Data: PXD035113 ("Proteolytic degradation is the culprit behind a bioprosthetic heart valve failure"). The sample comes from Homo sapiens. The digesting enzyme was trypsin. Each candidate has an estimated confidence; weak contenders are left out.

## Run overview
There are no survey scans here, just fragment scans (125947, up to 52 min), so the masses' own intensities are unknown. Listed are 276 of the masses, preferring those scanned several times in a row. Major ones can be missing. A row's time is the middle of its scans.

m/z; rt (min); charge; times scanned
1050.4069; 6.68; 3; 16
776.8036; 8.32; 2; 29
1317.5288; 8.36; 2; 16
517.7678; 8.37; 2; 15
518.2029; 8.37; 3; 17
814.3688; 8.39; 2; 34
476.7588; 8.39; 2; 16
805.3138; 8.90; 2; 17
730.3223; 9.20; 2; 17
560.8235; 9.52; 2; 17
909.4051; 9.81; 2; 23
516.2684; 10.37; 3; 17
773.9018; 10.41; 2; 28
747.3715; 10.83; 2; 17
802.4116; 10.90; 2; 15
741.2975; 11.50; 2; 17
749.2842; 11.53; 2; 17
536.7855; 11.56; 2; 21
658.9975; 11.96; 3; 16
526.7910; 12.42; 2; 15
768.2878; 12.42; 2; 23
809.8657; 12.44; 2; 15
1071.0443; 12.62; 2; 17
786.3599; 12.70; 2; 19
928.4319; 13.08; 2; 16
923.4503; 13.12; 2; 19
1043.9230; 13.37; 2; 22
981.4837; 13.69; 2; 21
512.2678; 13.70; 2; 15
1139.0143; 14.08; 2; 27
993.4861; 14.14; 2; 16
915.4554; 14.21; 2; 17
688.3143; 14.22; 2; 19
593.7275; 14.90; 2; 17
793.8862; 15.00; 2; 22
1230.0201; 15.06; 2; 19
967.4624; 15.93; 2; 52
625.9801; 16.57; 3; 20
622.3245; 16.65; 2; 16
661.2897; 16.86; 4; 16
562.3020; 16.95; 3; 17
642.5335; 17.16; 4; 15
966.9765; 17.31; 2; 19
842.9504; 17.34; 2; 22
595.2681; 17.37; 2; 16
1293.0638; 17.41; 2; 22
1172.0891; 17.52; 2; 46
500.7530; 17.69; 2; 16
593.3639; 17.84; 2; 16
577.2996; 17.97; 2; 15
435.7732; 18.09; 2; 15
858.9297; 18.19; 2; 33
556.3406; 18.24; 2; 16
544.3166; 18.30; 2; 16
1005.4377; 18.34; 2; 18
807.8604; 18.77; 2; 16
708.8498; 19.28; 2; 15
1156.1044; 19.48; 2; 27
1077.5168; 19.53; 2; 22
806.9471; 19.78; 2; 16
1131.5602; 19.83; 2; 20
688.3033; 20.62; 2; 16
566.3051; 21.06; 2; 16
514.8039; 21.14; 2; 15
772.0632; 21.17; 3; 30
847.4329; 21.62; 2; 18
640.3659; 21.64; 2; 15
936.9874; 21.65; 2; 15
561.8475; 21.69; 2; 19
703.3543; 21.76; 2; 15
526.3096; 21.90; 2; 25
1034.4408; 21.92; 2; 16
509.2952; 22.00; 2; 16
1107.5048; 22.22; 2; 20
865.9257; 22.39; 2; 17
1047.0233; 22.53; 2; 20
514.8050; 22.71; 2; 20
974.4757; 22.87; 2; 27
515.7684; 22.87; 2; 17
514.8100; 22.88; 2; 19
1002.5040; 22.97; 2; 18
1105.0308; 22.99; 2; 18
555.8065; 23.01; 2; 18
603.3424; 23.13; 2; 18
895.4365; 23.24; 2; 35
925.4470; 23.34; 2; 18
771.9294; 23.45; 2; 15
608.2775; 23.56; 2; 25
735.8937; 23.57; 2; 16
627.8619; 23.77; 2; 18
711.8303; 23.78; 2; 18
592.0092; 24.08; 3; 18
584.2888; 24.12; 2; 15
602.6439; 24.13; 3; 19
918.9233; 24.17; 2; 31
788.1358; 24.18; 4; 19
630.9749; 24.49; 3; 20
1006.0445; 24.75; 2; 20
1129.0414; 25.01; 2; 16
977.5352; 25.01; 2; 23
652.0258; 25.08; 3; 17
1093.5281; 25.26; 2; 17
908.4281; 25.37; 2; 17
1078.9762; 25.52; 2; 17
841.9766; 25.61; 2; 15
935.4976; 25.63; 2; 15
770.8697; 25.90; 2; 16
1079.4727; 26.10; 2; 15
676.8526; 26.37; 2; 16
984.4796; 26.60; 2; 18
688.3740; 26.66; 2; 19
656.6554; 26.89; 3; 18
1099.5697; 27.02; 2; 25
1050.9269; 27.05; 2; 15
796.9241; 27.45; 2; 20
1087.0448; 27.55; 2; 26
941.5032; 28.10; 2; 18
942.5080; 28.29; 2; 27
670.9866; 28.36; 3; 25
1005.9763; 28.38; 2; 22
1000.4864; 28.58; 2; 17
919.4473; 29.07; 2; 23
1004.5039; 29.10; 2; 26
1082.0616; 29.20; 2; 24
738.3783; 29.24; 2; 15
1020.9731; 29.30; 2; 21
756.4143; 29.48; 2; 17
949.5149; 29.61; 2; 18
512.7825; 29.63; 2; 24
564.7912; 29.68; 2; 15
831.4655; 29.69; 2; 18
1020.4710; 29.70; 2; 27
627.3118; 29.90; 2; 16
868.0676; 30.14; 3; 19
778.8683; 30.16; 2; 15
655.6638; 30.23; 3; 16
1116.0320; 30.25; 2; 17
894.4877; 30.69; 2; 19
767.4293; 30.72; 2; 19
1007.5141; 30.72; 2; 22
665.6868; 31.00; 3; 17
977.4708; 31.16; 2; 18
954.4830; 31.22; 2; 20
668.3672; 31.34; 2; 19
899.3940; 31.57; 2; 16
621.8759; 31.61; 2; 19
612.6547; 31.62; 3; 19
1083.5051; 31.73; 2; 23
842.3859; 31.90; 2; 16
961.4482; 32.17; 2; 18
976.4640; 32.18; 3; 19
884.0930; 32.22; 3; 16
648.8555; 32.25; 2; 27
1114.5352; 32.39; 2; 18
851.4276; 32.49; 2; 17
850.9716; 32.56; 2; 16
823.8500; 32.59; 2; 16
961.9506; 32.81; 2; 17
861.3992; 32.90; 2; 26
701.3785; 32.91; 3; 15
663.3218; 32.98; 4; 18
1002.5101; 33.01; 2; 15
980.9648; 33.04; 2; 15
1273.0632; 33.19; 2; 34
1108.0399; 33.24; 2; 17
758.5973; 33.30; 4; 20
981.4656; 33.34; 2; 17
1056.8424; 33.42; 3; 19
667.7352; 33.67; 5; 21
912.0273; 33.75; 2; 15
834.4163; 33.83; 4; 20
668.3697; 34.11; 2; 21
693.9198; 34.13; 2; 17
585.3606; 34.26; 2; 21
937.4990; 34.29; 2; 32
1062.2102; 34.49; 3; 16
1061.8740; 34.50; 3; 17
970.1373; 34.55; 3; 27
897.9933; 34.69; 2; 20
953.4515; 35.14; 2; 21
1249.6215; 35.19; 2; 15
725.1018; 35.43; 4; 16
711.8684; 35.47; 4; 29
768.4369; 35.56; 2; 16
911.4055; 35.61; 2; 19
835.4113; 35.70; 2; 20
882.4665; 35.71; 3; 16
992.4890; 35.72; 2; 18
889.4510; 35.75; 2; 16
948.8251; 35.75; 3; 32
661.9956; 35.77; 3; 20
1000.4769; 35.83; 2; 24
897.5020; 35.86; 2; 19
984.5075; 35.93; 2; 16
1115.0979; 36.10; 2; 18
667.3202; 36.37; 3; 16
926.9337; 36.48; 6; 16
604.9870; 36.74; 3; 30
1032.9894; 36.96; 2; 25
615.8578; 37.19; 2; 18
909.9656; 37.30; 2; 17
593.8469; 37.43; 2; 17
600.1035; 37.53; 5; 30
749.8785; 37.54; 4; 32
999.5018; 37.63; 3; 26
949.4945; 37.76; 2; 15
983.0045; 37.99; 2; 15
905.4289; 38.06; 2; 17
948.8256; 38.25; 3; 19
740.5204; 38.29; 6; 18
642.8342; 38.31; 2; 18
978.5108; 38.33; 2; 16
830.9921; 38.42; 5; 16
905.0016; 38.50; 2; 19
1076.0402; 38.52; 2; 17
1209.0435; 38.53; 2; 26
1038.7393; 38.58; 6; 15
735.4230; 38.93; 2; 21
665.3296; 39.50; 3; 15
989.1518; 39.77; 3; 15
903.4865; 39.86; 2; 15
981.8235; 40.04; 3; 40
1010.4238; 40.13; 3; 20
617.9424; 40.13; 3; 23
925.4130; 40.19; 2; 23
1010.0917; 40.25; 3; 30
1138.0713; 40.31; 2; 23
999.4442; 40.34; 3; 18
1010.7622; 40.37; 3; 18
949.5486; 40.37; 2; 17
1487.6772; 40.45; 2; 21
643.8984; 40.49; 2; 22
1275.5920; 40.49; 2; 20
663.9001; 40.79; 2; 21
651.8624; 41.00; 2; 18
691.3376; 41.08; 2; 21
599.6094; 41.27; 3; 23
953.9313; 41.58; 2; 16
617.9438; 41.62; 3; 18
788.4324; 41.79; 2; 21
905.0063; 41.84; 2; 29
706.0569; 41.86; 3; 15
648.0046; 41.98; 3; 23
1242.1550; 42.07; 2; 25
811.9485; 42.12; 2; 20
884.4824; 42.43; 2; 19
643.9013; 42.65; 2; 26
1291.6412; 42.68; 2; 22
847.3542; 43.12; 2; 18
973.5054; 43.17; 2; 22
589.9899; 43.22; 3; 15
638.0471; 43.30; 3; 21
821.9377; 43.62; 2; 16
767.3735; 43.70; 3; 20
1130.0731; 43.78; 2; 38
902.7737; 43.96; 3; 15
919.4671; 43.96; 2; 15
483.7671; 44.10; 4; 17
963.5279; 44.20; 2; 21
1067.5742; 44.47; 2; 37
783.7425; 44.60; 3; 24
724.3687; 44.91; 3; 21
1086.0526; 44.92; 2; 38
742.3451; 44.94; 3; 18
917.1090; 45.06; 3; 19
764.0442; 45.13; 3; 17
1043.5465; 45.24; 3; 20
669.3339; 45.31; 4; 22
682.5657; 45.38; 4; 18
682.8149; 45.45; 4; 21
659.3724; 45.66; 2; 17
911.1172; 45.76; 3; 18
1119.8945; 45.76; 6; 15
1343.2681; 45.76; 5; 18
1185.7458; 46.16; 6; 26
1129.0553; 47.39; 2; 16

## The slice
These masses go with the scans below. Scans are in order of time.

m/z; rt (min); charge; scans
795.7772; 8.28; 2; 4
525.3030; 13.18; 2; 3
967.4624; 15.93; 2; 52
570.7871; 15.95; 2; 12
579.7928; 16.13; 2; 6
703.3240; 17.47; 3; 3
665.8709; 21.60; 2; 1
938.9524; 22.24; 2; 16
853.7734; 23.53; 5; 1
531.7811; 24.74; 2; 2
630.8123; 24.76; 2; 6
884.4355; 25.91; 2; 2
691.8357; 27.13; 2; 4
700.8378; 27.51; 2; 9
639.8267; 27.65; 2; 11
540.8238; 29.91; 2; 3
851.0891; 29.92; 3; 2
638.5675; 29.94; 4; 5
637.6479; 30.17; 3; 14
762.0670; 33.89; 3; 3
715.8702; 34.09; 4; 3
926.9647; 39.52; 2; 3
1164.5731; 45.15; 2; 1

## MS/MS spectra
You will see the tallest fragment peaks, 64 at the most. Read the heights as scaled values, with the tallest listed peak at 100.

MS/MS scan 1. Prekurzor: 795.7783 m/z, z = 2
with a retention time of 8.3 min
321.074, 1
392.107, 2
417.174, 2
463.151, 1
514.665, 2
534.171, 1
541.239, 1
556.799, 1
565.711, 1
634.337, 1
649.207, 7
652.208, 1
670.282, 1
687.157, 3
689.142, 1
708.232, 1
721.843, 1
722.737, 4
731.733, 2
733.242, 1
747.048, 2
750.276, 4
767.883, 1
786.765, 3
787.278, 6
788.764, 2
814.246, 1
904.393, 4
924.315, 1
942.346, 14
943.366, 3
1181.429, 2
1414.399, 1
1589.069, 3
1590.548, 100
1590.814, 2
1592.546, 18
Matches:
1) C(cam)C(cam)AAADPHEC(cam)YAK + a potassium ion in place of a proton (+37.956 Da) (site open) | strong
Peak identities:
mz,ion
1590.548,prec
942.346,y7
649.207,b6
787.278,prec-NH3++
722.737,b12++
786.765,prec-H2O++
1181.429,y10-H2O
392.107,b3
463.151,b4
534.171,b5
708.232,y5
541.239,y4
321.074,b2

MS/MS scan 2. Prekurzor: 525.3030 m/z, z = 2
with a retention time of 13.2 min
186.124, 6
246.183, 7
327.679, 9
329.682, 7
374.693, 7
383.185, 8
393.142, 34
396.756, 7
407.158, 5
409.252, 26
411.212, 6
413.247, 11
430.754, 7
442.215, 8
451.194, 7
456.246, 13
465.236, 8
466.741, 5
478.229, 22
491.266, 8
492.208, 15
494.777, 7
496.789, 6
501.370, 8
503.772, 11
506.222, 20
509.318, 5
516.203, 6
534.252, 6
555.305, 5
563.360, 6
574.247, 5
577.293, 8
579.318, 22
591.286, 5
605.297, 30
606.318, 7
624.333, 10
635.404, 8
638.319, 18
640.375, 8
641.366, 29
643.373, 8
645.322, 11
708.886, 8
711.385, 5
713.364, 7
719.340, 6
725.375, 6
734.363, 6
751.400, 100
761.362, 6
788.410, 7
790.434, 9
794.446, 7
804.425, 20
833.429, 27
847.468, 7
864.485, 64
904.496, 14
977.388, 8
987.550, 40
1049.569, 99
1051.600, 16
Matches:
1) (cam)-KLINDYVK | weak
2) K(cam)LINDYVK | very weak
The fragments leave the site open.
Peak identities, taking the likeliest candidate:
mz,ion
751.400,y6
864.485,y7
393.142,internal-NDY
641.366,b5
409.252,y3
804.425,b6
638.319,y5
492.208,internal-NDYV
456.246,internal-LIND
624.333,b5-NH3
847.468,y7-NH3
246.183,y2
734.363,y6-NH3
186.124,b1
509.318,b4-NH3

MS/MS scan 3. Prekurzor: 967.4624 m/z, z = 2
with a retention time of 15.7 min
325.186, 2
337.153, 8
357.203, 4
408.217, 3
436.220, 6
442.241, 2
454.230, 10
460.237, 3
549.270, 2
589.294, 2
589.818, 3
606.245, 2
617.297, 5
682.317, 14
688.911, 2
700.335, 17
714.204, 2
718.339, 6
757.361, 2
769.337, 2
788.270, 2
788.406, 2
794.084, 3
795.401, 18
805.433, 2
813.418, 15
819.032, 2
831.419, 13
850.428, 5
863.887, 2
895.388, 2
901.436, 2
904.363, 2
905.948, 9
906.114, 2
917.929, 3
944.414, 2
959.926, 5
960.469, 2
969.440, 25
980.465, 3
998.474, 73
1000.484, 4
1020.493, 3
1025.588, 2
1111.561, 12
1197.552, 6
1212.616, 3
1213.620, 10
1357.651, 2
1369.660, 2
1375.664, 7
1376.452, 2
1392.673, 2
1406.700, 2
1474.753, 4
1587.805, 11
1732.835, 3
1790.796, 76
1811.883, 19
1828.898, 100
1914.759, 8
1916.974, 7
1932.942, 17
Matches:
1) EPQVYTLPPSQEE(cam)MTK | very weak
2) EPQVYTLPPSQEEM(cam)TK | very weak
The fragments leave the site open.
Peak identities, taking the likeliest candidate:
mz,ion
700.335,b6-H2O
813.418,b7-H2O
831.419,b7
454.230,b4
337.153,b3-H2O
718.339,b6
436.220,b4-H2O
617.297,b5
589.294,a5
1369.660,b12

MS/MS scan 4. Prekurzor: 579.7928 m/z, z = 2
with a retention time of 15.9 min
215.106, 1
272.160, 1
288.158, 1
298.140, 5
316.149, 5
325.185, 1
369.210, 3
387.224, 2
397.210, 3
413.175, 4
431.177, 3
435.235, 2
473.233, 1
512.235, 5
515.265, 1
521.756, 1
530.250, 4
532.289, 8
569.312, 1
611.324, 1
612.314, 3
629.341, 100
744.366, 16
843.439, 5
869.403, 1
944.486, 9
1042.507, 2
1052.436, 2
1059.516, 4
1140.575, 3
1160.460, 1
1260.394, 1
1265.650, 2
Matches:
1) VDTVDPPYPR | very strong
Peak identities:
mz,ion
629.341,y5
744.366,y6
944.486,y8
532.289,y4
316.149,b3
298.140,b3-H2O
512.235,b5-H2O
843.439,y7
1059.516,y9
530.250,b5
612.314,y5-NH3
431.177,internal-DTVD
397.210,b4-H2O
435.235,y3
515.265,y4-NH3
288.158,a3
215.106,b2
521.756,y9-NH3++
869.403,b8-H2O

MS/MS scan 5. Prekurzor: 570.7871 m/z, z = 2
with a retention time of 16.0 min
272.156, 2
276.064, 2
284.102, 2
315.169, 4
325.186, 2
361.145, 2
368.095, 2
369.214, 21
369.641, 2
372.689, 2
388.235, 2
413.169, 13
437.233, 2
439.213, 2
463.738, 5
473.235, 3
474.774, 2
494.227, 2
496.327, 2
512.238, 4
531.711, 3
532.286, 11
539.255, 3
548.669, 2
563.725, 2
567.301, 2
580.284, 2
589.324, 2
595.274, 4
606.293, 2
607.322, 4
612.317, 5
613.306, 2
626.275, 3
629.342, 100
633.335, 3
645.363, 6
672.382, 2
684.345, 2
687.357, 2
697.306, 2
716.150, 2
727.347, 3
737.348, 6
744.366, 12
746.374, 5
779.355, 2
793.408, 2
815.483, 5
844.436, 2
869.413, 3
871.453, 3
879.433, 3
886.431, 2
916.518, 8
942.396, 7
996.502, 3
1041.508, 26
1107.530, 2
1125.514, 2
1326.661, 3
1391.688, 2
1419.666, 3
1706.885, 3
Against scan 4, the neutral mass is about 18.01 Da lighter. Recurring here: that scan's y4, y5 and y6. Moved by the same mass: that scan's b5 to 512.238, y9 to 1041.508.
Matches:
1) VDT(-h2o)VDPPYPR | moderate
2) VD(-h2o)TVDPPYPR | very weak
The fragments leave the site open.
Peak identities, taking the likeliest candidate:
mz,ion
629.342,y5
1041.508,y9
413.169,internal-DT(-h2o)VD
744.366,y6
532.286,y4
463.738,y8++
612.317,y5-NH3
512.238,b5
315.169,y5++
869.413,b8
727.347,y6-NH3
372.689,y6++
494.227,b5-H2O

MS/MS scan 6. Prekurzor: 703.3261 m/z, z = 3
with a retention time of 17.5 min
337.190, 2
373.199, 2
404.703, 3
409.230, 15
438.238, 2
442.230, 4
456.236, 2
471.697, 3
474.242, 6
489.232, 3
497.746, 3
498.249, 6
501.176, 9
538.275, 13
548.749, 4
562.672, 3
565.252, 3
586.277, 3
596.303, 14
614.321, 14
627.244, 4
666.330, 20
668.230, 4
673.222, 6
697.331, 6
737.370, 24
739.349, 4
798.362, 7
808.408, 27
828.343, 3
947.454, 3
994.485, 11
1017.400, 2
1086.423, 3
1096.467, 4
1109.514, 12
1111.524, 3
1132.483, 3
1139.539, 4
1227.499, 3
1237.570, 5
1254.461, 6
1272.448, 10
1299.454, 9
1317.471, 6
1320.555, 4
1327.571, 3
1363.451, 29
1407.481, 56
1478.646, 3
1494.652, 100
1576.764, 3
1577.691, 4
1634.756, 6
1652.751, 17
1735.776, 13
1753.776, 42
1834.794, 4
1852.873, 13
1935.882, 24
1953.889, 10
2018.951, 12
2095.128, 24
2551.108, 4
Matches:
1) AT(-h2o)TVTGTPC(cam)QDWAAQEPHR | weak
2) ATT(-h2o)VTGTPC(cam)QDWAAQEPHR | very weak
The fragments leave the site open.
Peak identities, taking the likeliest candidate:
mz,ion
1494.652,y12
1753.776,y15
808.408,y7
737.370,y6
1935.882,y17-H2O
666.330,y5
409.230,y3
596.303,b7-H2O
614.321,b7
1735.776,y15-H2O
538.275,y4
1109.514,y9
994.485,y8
1953.889,y17
501.176,internal-PC(cam)QD
798.362,y13++
697.331,prec-H2O+++
1237.570,y10
1096.467,b11-H2O
1577.691,y13-H2O
404.703,y7++
489.232,y8-NH3++
497.746,y8++
438.238,b5-H2O
337.190,b4-H2O

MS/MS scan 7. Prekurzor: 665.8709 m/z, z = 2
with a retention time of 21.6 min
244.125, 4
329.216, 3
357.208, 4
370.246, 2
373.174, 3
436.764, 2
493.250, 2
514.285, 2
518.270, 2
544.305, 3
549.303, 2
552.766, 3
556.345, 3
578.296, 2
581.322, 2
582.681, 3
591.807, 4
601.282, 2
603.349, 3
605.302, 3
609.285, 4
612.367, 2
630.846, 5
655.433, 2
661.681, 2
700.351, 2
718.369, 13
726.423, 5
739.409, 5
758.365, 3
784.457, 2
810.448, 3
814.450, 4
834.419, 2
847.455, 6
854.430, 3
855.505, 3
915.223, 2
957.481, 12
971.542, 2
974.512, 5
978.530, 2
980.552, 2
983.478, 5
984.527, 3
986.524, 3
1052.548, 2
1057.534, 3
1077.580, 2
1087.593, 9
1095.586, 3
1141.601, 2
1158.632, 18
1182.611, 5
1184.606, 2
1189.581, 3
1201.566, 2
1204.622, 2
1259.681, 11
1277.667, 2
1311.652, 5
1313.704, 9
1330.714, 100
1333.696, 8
Matches:
1) ATALQKLEEAEK | strong
Peak identities:
mz,ion
1330.714,prec
1158.632,y10
718.369,y6
957.481,y8-NH3
1259.681,y11
1087.593,y9
974.512,y8
357.208,b4
244.125,b3
855.505,b8
544.305,y9++
984.527,b9
329.216,a4
700.351,y6-H2O
370.246,internal-LQK
1141.601,y10-NH3
1184.606,b11

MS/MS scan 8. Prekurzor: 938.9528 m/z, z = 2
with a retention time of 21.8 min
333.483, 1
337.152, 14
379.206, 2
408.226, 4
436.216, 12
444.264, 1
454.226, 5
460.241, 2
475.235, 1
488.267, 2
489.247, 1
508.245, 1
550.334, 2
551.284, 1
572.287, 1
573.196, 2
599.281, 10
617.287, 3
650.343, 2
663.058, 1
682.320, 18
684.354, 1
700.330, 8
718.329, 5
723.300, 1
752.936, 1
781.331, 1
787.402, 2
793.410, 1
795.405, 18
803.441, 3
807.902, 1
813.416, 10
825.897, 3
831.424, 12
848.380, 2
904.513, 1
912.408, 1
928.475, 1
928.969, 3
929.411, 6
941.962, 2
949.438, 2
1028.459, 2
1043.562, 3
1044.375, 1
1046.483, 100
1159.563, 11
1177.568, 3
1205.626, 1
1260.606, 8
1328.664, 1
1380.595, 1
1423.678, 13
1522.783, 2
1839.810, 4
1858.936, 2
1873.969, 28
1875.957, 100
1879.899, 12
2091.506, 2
Matches:
1) EPQVYTLPPSQEEMTK | very strong
Peak identities:
mz,ion
1046.483,y9
337.152,b3-H2O
1423.678,y12
831.424,b7
436.216,b4-H2O
1159.563,y10
599.281,b5-H2O
813.416,b7-H2O
1260.606,y11
700.330,b6-H2O
718.329,b6
454.226,b4
617.287,b5
825.897,y14++
1028.459,y9-H2O
949.438,y8
379.206,y3
508.245,y4
928.475,b8

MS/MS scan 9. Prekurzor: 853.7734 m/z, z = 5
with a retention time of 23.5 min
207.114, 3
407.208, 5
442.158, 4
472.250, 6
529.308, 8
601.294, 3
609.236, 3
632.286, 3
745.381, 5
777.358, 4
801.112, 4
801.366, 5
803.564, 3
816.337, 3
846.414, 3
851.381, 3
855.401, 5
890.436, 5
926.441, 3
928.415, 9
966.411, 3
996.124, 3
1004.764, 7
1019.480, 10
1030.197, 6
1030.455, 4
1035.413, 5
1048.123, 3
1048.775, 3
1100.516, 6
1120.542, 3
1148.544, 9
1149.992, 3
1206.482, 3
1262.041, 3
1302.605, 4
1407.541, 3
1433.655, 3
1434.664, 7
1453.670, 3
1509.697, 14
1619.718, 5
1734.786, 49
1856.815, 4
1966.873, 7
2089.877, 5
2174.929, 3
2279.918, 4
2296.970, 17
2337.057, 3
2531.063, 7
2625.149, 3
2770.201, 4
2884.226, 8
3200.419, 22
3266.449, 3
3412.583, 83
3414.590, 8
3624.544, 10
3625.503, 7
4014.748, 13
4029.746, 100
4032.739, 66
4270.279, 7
Matches:
1) FSPATHPSEGLEENYC(cam)RNPDNDPQGPWC(cam)YTTDPEKR | weak
Peak identities:
mz,ion
1734.786,y14
1509.697,y12
3624.544,y30
529.308,y4
1004.764,y24+++
2531.063,b22
1434.664,y11-H2O
1619.718,y13-H2O
2089.877,b18
745.381,y6
207.114,a2
Likely also present: LC(cam)MGSGLNLC(cam)EPNNK (2+), giving y4 472.250, y5 601.294, y12 1302.605, y13 1433.655

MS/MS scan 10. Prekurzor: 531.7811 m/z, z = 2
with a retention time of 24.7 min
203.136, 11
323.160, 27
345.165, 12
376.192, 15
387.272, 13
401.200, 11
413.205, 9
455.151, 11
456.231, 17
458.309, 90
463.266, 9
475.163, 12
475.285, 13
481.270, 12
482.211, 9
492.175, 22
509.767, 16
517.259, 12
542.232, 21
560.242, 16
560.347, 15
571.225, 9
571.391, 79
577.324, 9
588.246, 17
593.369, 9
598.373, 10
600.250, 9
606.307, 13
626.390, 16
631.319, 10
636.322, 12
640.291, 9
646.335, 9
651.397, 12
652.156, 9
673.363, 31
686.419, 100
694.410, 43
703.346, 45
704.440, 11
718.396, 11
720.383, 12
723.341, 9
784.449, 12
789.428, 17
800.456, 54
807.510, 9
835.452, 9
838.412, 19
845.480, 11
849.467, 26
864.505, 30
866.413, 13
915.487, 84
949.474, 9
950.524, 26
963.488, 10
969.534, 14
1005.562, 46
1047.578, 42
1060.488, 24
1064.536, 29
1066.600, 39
Matches:
1) FDNDIALVR | very strong
Peak identities:
mz,ion
686.419,y6
458.309,y4
915.487,y8
571.391,y5
800.456,y7
492.175,b4
387.272,y3

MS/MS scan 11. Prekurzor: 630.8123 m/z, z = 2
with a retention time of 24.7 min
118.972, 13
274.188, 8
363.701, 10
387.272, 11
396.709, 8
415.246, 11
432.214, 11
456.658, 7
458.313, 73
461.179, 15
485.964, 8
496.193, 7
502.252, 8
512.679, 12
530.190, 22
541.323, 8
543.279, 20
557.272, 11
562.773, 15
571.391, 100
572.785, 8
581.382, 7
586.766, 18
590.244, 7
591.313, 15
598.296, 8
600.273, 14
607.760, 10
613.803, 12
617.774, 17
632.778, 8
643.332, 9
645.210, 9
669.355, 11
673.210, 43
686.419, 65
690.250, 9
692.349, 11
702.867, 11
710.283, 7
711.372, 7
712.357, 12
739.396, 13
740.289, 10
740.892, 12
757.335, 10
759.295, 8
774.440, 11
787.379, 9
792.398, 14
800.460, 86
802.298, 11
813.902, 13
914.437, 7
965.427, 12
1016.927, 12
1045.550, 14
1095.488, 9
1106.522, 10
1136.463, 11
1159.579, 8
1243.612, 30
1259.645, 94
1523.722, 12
Matches:
1) TN(-nh3)FDNDIALVR | weak
Peak identities:
mz,ion
571.391,y5
800.460,y7
458.313,y4
686.419,y6
673.210,b6-NH3
1045.550,y9-NH3
387.272,y3
690.250,b6
274.188,y2
1159.579,y10

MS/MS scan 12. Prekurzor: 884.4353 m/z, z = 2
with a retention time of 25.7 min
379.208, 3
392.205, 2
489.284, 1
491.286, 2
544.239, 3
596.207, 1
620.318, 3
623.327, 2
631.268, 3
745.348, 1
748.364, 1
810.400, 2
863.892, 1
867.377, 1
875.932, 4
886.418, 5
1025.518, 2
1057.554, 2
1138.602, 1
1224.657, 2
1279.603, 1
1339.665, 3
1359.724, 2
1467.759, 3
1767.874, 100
Matches:
1) DNAKN(deam)SLYLQMNSLR | very strong
Peak identities:
mz,ion
1767.874,prec
875.932,prec-NH3++
631.268,b6
1467.759,y12
1339.665,y11
544.239,b5
620.318,y5
1224.657,y10
489.284,y4
1279.603,b11
748.364,y6

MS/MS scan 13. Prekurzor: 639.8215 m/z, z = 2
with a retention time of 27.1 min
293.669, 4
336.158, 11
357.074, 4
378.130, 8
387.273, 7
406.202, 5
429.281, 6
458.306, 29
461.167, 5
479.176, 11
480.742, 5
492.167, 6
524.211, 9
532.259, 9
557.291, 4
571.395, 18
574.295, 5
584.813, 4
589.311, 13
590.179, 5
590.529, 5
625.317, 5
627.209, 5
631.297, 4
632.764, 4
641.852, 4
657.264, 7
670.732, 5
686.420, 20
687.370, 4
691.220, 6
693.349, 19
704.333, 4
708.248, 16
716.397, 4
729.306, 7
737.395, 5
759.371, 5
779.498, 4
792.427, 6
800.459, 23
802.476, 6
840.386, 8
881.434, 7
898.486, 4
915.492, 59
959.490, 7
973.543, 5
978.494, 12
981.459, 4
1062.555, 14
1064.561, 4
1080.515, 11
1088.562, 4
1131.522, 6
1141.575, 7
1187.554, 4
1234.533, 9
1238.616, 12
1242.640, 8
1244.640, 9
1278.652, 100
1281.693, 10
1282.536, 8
Against scan 10, the neutral mass is about 216.08 Da heavier. Recurring here: that scan's y3, y4, y5, y6, y7 and y8. Moved by the same mass: scan 10's b4 to 708.248 (b6 here).
Matches:
1) TN(deam)FDNDIALVR | strong
Peak identities:
mz,ion
915.492,y8
458.306,y4
800.459,y7
686.420,y6
571.395,y5
708.248,b6
1062.555,y9
479.176,b4
336.158,a3
378.130,internal-N(deam)FD
387.273,y3
691.220,b6-NH3
461.167,b4-H2O
631.297,prec-NH3++

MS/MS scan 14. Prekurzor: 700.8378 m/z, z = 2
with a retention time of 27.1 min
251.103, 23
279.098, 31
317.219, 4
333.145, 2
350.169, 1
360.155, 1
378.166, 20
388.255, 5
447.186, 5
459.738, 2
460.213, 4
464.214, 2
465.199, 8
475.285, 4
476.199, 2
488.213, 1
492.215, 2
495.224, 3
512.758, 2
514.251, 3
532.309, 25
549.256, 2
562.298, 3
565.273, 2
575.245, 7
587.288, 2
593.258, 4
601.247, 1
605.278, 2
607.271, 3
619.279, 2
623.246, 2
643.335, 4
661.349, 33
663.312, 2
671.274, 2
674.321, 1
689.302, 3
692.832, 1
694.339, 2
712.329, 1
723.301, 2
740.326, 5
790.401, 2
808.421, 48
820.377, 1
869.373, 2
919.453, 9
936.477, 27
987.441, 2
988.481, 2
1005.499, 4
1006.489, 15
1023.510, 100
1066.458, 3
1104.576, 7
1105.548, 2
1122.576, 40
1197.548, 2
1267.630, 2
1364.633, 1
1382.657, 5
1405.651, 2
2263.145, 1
Matches:
1) DYVSQFEGSALGK | very strong
Peak identities:
mz,ion
1023.510,y10
808.421,y8
1122.576,y11
661.349,y7
279.098,b2
936.477,y9
532.309,y6
251.103,a2
378.166,b3
1006.489,y10-NH3
919.453,y9-NH3
465.199,b4
1104.576,y11-H2O
575.245,b5-H2O
447.186,b4-H2O
388.255,y4
740.326,b6
475.285,y5
317.219,y3
1005.499,y10-H2O
593.258,b5
1066.458,b10-H2O
1267.630,y12-H2O
459.738,y9-H2O++
723.301,b6-NH3
1197.548,b11
869.373,b7
1105.548,y11-NH3
790.401,y8-H2O
712.329,a6
350.169,a3
360.155,b3-H2O

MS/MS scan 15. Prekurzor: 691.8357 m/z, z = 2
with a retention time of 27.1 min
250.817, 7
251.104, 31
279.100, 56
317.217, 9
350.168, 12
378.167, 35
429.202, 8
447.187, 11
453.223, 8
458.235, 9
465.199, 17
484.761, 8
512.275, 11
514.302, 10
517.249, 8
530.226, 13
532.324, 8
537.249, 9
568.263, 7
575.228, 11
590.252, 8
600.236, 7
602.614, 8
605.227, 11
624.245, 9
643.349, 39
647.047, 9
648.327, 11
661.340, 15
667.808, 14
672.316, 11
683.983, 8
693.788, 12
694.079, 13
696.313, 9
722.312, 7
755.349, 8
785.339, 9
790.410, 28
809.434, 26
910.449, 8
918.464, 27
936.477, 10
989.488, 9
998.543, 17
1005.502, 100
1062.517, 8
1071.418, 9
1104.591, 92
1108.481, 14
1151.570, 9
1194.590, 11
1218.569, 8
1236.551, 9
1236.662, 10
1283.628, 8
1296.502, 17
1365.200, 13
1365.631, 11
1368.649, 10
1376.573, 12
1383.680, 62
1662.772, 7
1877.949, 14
Against scan 14, the neutral mass is about 18.00 Da lighter. Recurring here: that scan's b2, b3, b4 and y3. Moved by the same mass: scan 14's y6 to 514.302, y7 to 643.349, y8 to 790.410, y9 to 918.464, y10 to 1005.502.
Matches:
1) DYVSQFEGS(-h2o)ALGK | moderate
2) DYVSQFE(-h2o)GSALGK | very weak
The fragments leave the site open.
Peak identities, taking the likeliest candidate:
mz,ion
1005.502,y10
279.100,b2
643.349,y7
378.167,b3
251.104,a2
790.410,y8
918.464,y9
465.199,b4
350.168,a3
447.187,b4-H2O
514.302,y6
317.217,y3
1236.551,b12
722.312,b6-H2O

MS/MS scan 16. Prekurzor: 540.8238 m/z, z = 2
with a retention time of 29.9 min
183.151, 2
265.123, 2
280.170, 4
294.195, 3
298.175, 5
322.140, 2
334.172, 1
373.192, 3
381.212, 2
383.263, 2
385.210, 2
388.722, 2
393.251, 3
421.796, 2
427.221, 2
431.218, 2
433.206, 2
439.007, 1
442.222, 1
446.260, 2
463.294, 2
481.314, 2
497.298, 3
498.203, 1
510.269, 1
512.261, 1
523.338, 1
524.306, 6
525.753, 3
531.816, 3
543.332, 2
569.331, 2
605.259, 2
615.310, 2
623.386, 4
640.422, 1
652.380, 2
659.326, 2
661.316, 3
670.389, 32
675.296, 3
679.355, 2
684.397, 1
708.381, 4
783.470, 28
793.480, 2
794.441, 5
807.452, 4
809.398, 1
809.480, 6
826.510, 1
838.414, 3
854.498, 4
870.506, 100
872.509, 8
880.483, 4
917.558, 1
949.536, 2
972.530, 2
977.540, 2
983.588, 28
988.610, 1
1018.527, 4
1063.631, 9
Matches:
1) PLSIEPIGVR | very strong
Peak identities:
mz,ion
870.506,y8
670.389,y6
983.588,y9
783.470,y7
298.175,b3
807.452,b8
280.170,b3-H2O
531.816,prec-H2O++
393.251,b4-H2O
183.151,a2
427.221,internal-SIEP
652.380,y6-H2O

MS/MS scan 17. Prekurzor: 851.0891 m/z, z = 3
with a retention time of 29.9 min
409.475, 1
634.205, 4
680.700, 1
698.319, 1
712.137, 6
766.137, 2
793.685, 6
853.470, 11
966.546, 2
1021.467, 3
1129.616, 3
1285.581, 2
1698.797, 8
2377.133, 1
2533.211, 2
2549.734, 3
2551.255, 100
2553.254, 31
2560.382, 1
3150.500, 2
Matches:
1) FFTREPQDTYHYLPFSLPHR | strong
Peak identities:
mz,ion
2551.255,prec
853.470,y7
1698.797,b13
1021.467,b8
1129.616,y9
1285.581,b10
966.546,y8
2377.133,b19

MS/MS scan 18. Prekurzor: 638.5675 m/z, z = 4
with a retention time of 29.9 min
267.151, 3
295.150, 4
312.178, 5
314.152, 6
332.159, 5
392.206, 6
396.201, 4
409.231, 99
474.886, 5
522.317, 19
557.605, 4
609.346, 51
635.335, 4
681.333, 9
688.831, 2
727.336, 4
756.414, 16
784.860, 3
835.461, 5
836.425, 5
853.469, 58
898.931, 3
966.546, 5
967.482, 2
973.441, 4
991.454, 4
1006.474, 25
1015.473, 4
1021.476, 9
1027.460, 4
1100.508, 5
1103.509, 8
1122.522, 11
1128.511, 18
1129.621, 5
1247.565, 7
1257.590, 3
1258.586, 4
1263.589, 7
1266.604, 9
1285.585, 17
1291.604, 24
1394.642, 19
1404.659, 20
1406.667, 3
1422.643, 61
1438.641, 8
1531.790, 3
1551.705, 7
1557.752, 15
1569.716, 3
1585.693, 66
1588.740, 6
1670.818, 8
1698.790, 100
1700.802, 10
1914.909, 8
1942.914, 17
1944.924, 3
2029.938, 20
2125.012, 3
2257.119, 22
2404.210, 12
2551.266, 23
The same neutral mass as scan 17, at another charge and at about the same time. Recurring here: scan 17's b8, b10, b13, y7, y8 and y9.
Matches:
1) FFTREPQDTYHYLPFSLPHR | very strong
Peak identities:
mz,ion
1698.790,b13
409.231,y3
1585.693,b12
1422.643,b11
853.469,y7
609.346,y5
1006.474,b16-H2O++
2551.266,prec
2257.119,y18
2029.938,b16
1394.642,a11
522.317,y4
1942.914,b15
1285.585,b10
756.414,y6
1122.522,b9
1021.476,b8
681.333,b5
1914.909,a15
392.206,y3-NH3
314.152,internal-PFS-H2O
332.159,internal-PFS
966.546,y8
1129.621,y9
312.178,y2
835.461,y7-H2O
474.886,b11+++
1258.586,a10 isotope
1015.473,b16++
267.151,a2
2125.012,b17-H2O
1257.590,a10

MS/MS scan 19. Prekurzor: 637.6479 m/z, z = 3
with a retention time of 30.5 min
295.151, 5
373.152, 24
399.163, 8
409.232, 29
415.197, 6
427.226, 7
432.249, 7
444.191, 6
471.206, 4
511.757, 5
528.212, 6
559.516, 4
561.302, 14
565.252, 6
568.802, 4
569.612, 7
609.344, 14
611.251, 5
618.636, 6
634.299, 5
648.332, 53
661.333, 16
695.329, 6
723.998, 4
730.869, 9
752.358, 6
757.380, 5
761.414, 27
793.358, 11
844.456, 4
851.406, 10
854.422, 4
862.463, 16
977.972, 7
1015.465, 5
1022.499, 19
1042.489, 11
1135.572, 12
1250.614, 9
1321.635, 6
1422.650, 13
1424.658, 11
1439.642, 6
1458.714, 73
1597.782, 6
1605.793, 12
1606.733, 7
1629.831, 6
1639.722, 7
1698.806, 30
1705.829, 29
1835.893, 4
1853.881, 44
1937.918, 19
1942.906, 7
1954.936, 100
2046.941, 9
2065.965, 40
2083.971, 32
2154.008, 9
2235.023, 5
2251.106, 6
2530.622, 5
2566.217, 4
Matches: unassigned

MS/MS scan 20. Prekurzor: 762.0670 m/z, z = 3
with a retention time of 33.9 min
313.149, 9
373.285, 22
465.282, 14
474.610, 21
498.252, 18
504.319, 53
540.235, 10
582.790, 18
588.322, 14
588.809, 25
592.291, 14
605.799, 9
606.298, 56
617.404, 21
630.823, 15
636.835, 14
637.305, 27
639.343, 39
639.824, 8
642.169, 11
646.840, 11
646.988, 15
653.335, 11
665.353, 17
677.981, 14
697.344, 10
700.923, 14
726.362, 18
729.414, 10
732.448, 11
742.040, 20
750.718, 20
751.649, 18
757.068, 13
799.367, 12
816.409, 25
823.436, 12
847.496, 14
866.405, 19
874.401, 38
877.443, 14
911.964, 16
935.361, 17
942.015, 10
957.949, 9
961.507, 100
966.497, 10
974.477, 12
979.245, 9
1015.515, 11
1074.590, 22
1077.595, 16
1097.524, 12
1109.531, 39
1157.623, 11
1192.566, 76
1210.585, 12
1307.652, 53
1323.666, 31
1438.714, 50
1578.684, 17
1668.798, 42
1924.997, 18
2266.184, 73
Matches:
1) IITHPNFNGNTLDNDIMLIK via the M+1 peak | strong
Peak identities:
mz,ion
961.507,y8
1192.566,b11-NH3
504.319,y4
373.285,y3
1074.590,y9
617.404,y5
588.322,y10++
636.835,y11-NH3++
465.282,b4
823.436,b7
1157.623,y10-H2O
653.335,b12-NH3++

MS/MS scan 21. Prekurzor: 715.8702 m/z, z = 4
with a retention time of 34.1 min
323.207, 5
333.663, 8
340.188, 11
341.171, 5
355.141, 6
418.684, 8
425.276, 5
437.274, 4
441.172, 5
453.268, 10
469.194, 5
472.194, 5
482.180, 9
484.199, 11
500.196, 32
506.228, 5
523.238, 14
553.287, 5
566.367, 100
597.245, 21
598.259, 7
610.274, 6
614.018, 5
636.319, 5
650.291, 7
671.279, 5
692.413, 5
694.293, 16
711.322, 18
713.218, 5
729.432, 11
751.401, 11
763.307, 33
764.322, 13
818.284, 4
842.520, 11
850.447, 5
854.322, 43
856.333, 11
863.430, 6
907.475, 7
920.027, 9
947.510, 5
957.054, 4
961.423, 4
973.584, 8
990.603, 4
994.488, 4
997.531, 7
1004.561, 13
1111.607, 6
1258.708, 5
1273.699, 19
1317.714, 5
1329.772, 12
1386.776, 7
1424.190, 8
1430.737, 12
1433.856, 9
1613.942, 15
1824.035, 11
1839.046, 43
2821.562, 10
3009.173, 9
Matches:
1) TFDTNGDGTIDFREFIIALSVTSRGK | weak
Peak identities:
mz,ion
1839.046,y16
920.027,y16++

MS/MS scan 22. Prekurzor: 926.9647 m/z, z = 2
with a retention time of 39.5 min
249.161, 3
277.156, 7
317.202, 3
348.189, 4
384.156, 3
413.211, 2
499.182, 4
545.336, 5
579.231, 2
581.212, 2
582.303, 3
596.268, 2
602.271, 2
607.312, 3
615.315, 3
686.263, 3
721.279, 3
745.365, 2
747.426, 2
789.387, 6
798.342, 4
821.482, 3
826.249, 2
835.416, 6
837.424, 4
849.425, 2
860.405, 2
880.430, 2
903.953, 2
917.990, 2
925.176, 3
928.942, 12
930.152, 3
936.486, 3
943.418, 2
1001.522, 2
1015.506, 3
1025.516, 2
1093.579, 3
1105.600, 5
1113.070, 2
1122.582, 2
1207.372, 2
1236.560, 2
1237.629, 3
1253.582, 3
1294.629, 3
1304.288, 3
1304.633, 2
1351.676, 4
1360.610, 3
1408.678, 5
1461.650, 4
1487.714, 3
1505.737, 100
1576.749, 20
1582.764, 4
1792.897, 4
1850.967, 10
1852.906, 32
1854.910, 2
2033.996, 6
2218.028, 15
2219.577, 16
Matches:
1) YLAPGGGDDWIYDLGIK | very strong
Peak identities:
mz,ion
1505.737,y14
1576.749,y15
277.156,b2
545.336,y5
1408.678,y13
1351.676,y12
499.182,internal-PGGGDD
348.189,b3
384.156,internal-PGGGD
1294.629,y11
1237.629,y10
1487.714,y14-H2O
821.482,y7
249.161,a2
1122.582,y9

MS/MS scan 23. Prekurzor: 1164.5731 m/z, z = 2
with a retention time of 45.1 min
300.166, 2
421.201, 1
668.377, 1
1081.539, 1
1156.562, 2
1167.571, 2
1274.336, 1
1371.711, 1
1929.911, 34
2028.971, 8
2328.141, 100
Matches:
1) WLVPATC(cam)EPIQSVFFFSGDK | strong
Peak identities:
mz,ion
2328.141,prec
1929.911,y17
2028.971,y18
1167.571,b10
300.166,b2
1371.711,y12
668.377,b6

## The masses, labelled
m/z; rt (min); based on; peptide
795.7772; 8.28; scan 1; C(cam)C(cam)AAADPHEC(cam)YAK with a potassium ion in place of a proton (+37.956 Da) (unlocalised)
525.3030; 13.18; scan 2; (cam)-KLINDYVK (site uncertain)
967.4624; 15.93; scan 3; EPQVYTLPPSQEE(cam)MTK (only a guess)
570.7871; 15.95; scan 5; VDT(-h2o)VDPPYPR (site uncertain)
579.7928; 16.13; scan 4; VDTVDPPYPR
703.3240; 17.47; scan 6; AT(-h2o)TVTGTPC(cam)QDWAAQEPHR (site uncertain)
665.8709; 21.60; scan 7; ATALQKLEEAEK
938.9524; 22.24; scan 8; EPQVYTLPPSQEEMTK
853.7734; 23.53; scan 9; FSPATHPSEGLEENYC(cam)RNPDNDPQGPWC(cam)YTTDPEKR (uncertain)
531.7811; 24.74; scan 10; FDNDIALVR
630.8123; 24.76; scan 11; TN(-nh3)FDNDIALVR (only a guess)
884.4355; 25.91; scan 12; DNAKN(deam)SLYLQMNSLR
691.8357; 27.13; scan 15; DYVSQFEGS(-h2o)ALGK (site uncertain)
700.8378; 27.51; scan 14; DYVSQFEGSALGK
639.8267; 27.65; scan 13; TN(deam)FDNDIALVR
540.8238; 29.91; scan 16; PLSIEPIGVR
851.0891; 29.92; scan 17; FFTREPQDTYHYLPFSLPHR
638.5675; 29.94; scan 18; FFTREPQDTYHYLPFSLPHR
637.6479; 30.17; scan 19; unassigned
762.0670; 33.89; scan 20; IITHPNFNGNTLDNDIMLIK via the M+1 peak
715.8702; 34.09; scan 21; TFDTNGDGTIDFREFIIALSVTSRGK (uncertain)
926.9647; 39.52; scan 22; YLAPGGGDDWIYDLGIK
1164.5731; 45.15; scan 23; WLVPATC(cam)EPIQSVFFFSGDK